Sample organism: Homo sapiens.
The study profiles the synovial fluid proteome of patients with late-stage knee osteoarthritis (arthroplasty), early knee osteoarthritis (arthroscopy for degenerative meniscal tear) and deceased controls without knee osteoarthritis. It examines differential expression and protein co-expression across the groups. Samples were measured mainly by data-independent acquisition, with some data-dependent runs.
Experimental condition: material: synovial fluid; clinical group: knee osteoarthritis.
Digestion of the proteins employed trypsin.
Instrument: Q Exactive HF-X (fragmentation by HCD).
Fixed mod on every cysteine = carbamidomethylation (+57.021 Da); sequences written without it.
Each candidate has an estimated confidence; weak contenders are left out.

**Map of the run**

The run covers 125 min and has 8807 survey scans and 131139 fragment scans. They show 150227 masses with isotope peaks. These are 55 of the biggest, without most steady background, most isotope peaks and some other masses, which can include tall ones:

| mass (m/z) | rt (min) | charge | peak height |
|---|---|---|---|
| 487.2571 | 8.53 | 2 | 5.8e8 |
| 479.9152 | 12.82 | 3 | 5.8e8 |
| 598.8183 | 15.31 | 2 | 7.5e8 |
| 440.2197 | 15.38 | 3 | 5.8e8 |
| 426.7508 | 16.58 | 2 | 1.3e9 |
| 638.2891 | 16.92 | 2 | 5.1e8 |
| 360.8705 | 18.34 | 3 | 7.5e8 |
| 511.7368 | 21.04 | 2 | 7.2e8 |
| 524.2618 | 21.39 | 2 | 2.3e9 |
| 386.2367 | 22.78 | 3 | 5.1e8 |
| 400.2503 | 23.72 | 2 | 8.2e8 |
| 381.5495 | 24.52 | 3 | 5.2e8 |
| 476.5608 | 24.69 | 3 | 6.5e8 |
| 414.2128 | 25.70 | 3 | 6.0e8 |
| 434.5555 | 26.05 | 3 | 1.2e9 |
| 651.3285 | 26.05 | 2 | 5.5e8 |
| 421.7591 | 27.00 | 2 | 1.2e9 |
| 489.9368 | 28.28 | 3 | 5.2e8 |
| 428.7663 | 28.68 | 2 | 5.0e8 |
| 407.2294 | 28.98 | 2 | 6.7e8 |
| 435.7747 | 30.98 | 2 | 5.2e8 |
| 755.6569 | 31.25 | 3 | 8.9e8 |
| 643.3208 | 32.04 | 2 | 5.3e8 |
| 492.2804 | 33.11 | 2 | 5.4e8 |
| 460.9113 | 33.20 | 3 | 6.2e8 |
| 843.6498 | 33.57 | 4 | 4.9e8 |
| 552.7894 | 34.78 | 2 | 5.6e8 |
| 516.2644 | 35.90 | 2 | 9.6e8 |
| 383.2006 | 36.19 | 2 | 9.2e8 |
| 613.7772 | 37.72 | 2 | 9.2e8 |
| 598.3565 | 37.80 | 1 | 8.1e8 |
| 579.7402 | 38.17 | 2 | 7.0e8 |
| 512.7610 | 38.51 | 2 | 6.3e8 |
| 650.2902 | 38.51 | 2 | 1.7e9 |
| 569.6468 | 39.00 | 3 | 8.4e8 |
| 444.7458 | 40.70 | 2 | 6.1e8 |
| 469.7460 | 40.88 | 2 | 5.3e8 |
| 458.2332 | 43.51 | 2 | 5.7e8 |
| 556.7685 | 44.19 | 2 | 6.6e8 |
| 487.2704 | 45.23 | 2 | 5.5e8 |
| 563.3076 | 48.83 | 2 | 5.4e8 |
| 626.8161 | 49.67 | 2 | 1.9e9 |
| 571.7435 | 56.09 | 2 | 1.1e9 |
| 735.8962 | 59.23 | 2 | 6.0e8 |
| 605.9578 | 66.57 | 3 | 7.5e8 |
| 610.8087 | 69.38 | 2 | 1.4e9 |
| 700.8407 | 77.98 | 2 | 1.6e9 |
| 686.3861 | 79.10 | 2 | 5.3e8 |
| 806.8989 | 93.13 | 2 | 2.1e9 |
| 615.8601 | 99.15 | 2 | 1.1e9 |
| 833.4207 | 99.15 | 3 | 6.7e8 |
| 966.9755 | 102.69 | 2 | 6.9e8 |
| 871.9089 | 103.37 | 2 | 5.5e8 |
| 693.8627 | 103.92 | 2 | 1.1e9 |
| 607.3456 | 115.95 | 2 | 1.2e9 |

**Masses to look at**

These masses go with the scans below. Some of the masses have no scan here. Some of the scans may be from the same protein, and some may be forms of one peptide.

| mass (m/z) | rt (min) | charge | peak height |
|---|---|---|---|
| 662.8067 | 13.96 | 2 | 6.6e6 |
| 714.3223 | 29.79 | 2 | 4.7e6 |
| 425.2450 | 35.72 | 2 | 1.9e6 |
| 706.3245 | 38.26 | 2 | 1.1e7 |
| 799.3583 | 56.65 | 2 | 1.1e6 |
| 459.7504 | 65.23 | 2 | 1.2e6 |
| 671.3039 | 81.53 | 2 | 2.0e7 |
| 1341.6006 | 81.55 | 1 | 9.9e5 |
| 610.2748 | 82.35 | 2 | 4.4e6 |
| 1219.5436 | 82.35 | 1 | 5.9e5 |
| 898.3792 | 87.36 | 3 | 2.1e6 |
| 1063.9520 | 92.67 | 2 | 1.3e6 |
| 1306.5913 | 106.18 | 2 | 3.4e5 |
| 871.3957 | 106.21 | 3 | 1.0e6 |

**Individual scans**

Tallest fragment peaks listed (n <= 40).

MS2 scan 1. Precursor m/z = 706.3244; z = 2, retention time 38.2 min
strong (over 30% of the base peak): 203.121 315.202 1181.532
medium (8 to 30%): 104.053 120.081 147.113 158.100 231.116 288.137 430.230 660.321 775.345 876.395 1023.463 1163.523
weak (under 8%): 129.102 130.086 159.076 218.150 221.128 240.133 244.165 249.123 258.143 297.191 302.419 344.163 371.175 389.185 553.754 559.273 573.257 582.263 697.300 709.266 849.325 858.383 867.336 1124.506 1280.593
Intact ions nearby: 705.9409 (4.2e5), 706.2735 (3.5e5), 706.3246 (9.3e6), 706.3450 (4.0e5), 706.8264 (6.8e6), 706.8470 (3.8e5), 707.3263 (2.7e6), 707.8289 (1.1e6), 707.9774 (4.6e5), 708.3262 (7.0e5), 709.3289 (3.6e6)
Assigned peaks:
m/z 203.121: a2
m/z 1181.532: y11
m/z 315.202: y3
m/z 876.395: y8
m/z 231.116: b2
m/z 1023.463: y9
m/z 288.137: b3
m/z 104.053: Imm-M
m/z 775.345: y7
m/z 1163.523: y11-H2O
m/z 660.321: y6
m/z 430.230: y4
m/z 120.081: Imm-F
m/z 147.113: y1
m/z 129.102: y1-H2O
m/z 1124.506: y10
m/z 371.175: b4-H2O
m/z 1280.593: y12
m/z 582.263: y11-H2O++
m/z 389.185: b4
m/z 240.133: int. VGT-H2O
m/z 218.150: y2
m/z 553.754: y10-H2O++
m/z 221.128: int. TF-CO
m/z 559.273: y5
m/z 258.143: int. VGT
m/z 159.076: int. GT
m/z 130.086: y1-NH3
m/z 249.123: int. TF
m/z 297.191: y3-H2O
m/z 858.383: y8-H2O
ID: MVGTFTDTEDPAK (confidence 99%)

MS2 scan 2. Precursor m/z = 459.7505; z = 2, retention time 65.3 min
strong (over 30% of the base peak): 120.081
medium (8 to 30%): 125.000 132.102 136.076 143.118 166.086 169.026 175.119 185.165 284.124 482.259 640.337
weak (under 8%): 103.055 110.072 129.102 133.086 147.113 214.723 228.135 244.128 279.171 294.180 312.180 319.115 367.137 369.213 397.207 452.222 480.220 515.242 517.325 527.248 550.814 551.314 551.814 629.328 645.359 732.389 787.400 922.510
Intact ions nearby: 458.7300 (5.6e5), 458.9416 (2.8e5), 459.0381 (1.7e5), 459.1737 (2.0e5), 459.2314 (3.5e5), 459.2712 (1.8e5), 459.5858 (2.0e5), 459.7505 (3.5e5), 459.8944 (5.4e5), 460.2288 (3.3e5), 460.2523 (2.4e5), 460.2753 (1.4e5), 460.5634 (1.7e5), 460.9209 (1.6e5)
Assigned peaks:
m/z 120.081: Imm-F
m/z 640.337: b6
m/z 132.102: y1
m/z 284.124: int. PEG
m/z 279.171: y2
m/z 244.128: b2
m/z 397.207: int. PEGL
m/z 787.400: b7
m/z 527.248: b5
ID: KDPEGLFL (confidence 95%)

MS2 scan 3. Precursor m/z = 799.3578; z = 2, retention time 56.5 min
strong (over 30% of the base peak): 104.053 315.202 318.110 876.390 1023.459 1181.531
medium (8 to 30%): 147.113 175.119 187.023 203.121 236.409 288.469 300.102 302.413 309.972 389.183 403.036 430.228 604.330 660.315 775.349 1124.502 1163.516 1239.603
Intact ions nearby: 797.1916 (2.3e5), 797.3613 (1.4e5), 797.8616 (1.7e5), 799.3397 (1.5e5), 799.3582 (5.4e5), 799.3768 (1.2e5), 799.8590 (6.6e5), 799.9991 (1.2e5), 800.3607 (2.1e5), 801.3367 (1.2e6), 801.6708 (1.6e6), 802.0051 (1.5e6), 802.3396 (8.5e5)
Against scan 1, the neutral mass is about 186.07 Da heavier. Shared peaks include that scan's y3, y4, y6, y7, y8, y9, y10 and y11.
Assigned peaks:
m/z 104.053: Imm-M
m/z 1181.531: y11
m/z 318.110: b3
m/z 315.202: y3
m/z 1023.459: y9
m/z 876.390: y8
m/z 1163.516: y11-H2O
m/z 147.113: y1
m/z 389.183: int. MVGT
m/z 1124.502: y10
m/z 660.315: y6
m/z 430.228: y4
m/z 300.102: b3-H2O
m/z 775.349: y7
ID: ADMVGTFTDTEDPAK (confidence 99%)

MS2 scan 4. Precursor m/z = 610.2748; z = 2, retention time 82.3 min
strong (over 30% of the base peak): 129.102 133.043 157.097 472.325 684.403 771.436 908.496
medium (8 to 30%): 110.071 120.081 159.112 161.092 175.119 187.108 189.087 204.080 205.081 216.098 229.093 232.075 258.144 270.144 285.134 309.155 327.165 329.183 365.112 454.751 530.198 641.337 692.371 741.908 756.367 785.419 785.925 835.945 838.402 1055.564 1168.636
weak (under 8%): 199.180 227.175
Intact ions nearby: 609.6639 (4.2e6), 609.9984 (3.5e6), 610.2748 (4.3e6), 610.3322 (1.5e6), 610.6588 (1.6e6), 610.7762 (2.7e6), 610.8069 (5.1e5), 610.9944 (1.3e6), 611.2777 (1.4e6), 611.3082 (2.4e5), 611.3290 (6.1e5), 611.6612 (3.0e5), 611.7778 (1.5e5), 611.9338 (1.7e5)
Assigned peaks:
m/z 133.043: Imm-C(cam)
m/z 205.081: y2
m/z 756.367: b6
m/z 365.112: y3
m/z 641.337: b5
m/z 838.402: b7-NH3
m/z 199.180: a2
m/z 227.175: b2
ID: LLNNWDVCAD (confidence 90%)

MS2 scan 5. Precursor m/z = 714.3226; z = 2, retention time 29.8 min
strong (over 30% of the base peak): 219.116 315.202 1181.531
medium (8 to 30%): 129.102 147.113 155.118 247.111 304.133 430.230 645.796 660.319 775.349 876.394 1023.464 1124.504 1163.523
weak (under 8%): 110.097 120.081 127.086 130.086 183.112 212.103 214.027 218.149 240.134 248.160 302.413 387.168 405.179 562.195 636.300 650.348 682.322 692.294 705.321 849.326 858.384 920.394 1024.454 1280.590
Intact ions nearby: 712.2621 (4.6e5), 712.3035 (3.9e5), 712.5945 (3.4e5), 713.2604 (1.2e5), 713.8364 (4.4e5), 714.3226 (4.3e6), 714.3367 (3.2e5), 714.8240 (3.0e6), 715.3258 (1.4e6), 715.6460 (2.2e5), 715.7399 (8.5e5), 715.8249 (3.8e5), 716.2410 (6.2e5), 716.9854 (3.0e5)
Compared with scan 1, this peptide measures about 16.00 Da heavier. Shared peaks include scan 1's y4, y6, y7, y8, y9, y10, y11 and y12. Moved by the same mass: scan 1's b2 to 247.111, b3 to 304.133, b4 to 405.179.
Assigned peaks:
m/z 219.116: a2
m/z 315.202: y3
m/z 1181.531: y11
m/z 247.111: b2
m/z 876.394: y8
m/z 1023.464: y9
m/z 1163.523: y11-H2O
m/z 660.319: y6
m/z 304.133: b3
m/z 775.349: y7
m/z 1124.504: y10
m/z 147.113: y1
m/z 430.230: y4
m/z 129.102: y1-H2O
m/z 218.149: y2
m/z 240.134: b3-CH4SO
m/z 705.321: precursor-H2O++
m/z 130.086: y1-NH3
m/z 682.322: precursor-CH4SO++
m/z 387.168: b4-H2O
m/z 120.081: Imm-F
m/z 183.112: b2-CH4SO
m/z 405.179: b4
m/z 858.384: y8-H2O
m/z 1280.590: y12
ID: M[+15.9949]VGTFTDTEDPAK (confidence 99%)

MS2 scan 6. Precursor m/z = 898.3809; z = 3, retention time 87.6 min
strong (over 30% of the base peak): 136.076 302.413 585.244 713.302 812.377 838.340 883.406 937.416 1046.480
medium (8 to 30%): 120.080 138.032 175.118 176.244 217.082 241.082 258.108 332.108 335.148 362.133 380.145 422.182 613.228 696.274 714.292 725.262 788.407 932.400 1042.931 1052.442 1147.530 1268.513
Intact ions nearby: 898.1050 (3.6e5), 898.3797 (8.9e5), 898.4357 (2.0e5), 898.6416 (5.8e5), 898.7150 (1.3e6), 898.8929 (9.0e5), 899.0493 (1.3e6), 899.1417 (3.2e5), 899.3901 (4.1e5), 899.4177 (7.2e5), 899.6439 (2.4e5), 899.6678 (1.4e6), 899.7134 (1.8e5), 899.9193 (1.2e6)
Assigned peaks:
m/z 883.406: y7
m/z 713.302: y5
m/z 812.377: y6
m/z 136.076: Imm-Y
m/z 1046.480: y8
m/z 585.244: y4
m/z 937.416: b8
m/z 838.340: b7
m/z 422.182: y3
m/z 1147.530: y9
m/z 175.118: y1
m/z 1052.442: b9
m/z 217.082: int. DT
m/z 725.262: b6
m/z 1268.513: b11
m/z 335.148: y2
m/z 380.145: int. TDY
m/z 332.108: int. DTD
m/z 696.274: y5-NH3
m/z 362.133: int. TDY-H2O
ID: GNDDHWIVDTDYDTYAVQYSCR (confidence 99%)

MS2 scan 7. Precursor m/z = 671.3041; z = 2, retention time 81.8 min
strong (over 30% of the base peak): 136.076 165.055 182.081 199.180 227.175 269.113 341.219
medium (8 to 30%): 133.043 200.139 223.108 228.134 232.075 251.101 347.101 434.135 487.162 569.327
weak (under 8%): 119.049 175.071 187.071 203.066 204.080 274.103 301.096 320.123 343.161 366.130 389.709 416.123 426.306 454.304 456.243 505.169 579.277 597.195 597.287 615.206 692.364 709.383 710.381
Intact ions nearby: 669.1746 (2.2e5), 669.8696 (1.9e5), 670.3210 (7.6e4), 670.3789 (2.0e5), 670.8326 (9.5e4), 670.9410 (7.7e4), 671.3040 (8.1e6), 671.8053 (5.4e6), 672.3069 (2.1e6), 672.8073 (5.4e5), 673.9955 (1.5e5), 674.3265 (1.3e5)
Assigned peaks:
m/z 182.081: y1
m/z 136.076: Imm-Y
m/z 269.113: y2
m/z 199.180: a2
m/z 341.219: b3
m/z 227.175: b2
m/z 228.134: int. LN
m/z 347.101: int. CAD
m/z 232.075: int. CA
m/z 200.139: int. LN-CO
m/z 251.101: y2-H2O
m/z 133.043: Imm-C(cam)
m/z 434.135: int. DGTC
m/z 569.327: b5
m/z 203.066: int. DS
m/z 274.103: int. DGT
m/z 426.306: a4
m/z 204.080: int. CA-CO
m/z 175.071: int. DS-CO
m/z 456.243: int. LNLD
m/z 343.161: int. NLD
m/z 597.195: y5-H2O
m/z 366.130: y3-H2O
m/z 709.383: b7-H2O
m/z 187.071: int. AD
m/z 615.206: y5
m/z 454.304: b4
ID: LLNLDGTCADSY (confidence 99%)

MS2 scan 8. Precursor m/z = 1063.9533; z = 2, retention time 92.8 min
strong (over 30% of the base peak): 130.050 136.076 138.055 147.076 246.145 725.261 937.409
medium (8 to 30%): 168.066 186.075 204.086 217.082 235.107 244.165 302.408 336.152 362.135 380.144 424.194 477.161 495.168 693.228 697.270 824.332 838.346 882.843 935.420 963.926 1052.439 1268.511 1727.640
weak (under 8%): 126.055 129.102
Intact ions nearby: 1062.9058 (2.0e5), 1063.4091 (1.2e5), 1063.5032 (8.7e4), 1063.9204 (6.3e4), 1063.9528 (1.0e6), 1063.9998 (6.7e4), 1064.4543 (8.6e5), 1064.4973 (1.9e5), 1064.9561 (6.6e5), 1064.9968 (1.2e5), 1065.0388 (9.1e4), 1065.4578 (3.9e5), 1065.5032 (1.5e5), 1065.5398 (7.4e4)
Against scan 6, this peptide measures about 566.23 Da lighter. Shared peaks include that scan's b6, b7, b8, b9 and b11. Moved by the same mass: that scan's y5 to 147.076 (y1 here), y6 to 246.145 (y2 here).
Assigned peaks:
m/z 147.076: y1
m/z 136.076: Imm-Y
m/z 246.145: y2
m/z 937.409: b8
m/z 130.050: y1-NH3
m/z 725.261: b6
m/z 838.346: b7
m/z 824.332: b14++
m/z 1268.511: b11
m/z 217.082: int. DT
m/z 1052.439: b9
m/z 495.168: int. DTDY
m/z 362.135: int. TDY-H2O
m/z 336.152: int. TYA
m/z 697.270: a6
m/z 380.144: int. TDY
m/z 235.107: int. YA
ID: GNDDHWIVDTDYDTYAVQ (confidence 90%)

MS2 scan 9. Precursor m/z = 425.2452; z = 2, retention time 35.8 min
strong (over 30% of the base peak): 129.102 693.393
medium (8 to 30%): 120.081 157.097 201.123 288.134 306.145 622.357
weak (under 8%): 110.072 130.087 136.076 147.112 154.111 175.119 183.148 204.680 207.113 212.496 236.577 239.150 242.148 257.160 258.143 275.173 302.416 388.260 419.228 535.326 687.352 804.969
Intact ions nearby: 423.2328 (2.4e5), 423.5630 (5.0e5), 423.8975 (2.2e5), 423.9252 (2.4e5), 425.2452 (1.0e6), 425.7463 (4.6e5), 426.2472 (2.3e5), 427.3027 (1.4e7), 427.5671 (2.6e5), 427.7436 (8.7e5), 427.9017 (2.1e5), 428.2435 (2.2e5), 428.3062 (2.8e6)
Assigned peaks:
m/z 129.102: a2
m/z 693.393: y6
m/z 157.097: b2
m/z 120.081: Imm-F
m/z 622.357: y5
m/z 288.134: int. ASF-H2O
m/z 306.145: int. ASF
m/z 258.143: y2-NH3
m/z 388.260: y3
m/z 275.173: y2
m/z 419.228: int. ASFL
m/z 257.160: y2-H2O
m/z 535.326: y4
m/z 242.148: int. LQ
m/z 147.112: y1
m/z 130.087: y1-NH3
ID: GVASFLQK (confidence 99%)

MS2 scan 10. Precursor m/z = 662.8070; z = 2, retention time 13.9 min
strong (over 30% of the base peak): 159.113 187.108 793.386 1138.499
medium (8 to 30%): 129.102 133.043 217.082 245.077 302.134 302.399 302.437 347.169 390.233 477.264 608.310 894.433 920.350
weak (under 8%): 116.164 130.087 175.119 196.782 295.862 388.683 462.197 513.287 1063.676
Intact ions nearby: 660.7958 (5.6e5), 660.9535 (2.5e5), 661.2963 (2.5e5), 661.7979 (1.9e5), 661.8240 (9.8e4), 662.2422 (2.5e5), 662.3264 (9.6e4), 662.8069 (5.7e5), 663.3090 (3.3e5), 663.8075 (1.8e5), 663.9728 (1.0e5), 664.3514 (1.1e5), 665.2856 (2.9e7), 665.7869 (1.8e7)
Assigned peaks:
m/z 159.113: a2
m/z 1138.499: y11
m/z 187.108: b2
m/z 793.386: y8
m/z 894.433: y9
m/z 302.134: b3
m/z 245.077: int. DE
m/z 477.264: y5
m/z 129.102: y1-H2O
m/z 390.233: y4
m/z 608.310: y6
m/z 217.082: int. DE-CO
m/z 130.087: y1-NH3
m/z 388.683: y8-NH3++
ID: SVDETGQMSATAK (confidence 99%)

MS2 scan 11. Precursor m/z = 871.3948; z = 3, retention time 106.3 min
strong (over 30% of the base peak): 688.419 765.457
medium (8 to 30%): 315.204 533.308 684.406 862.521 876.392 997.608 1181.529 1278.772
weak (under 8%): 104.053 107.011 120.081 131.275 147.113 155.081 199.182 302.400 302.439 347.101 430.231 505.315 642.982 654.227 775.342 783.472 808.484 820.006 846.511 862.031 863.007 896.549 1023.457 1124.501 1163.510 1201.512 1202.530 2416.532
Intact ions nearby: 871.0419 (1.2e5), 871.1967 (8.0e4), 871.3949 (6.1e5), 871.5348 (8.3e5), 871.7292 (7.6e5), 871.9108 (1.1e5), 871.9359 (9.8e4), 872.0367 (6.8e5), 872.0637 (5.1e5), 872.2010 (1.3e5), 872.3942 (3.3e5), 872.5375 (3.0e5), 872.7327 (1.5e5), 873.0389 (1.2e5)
Against scan 3, this peptide measures about 1014.46 Da heavier. The peaks in common include that scan's y1, y3, y4, y7, y8, y9, y10 and y11.
Assigned peaks:
m/z 876.392: y8
m/z 315.204: y3
m/z 1181.529: y11
m/z 1023.457: y9
m/z 1163.510: y11-H2O
m/z 1201.512: b10
m/z 199.182: a2
m/z 775.342: y7
m/z 120.081: Imm-F
m/z 1124.501: y10
m/z 104.053: Imm-M
m/z 147.113: y1
m/z 430.231: y4
ID: LLNNWDVCADMVGTFTDTEDPAK (confidence 90%)

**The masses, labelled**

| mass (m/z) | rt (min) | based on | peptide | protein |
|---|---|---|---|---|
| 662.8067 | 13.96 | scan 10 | SVDETGQMSATAK | RBP4 |
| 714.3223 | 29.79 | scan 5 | M[+15.9949]VGTFTDTEDPAK | RBP4 |
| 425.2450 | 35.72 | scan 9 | GVASFLQK | RBP4 |
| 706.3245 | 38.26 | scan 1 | MVGTFTDTEDPAK | RBP4 |
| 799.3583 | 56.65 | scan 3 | ADMVGTFTDTEDPAK | RBP4 |
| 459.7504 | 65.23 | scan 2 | KDPEGLFL | RBP4 |
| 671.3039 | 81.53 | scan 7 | LLNLDGTCADSY | RBP4 |
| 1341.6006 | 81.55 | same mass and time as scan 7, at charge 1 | LLNLDGTCADSY | RBP4 |
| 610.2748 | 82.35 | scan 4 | LLNNWDVCAD | RBP4 |
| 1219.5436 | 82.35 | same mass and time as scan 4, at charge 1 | LLNNWDVCAD | RBP4 |
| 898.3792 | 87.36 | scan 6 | GNDDHWIVDTDYDTYAVQYSCR | RBP4 |
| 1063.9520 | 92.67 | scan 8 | GNDDHWIVDTDYDTYAVQ | RBP4 |
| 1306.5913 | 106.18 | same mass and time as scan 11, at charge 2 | LLNNWDVCADMVGTFTDTEDPAK | RBP4 |
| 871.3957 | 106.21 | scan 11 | LLNNWDVCADMVGTFTDTEDPAK | RBP4 |

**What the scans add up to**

- Scans 1, 2, 3, 4, 5, 6, 7, 8, 9, 10 and 11: 10 peptides of Retinol-binding protein 4 (RBP4, P02753). These scans cover residues 48-55, 64-76, 81-103 and 110-151 of its 201 residues.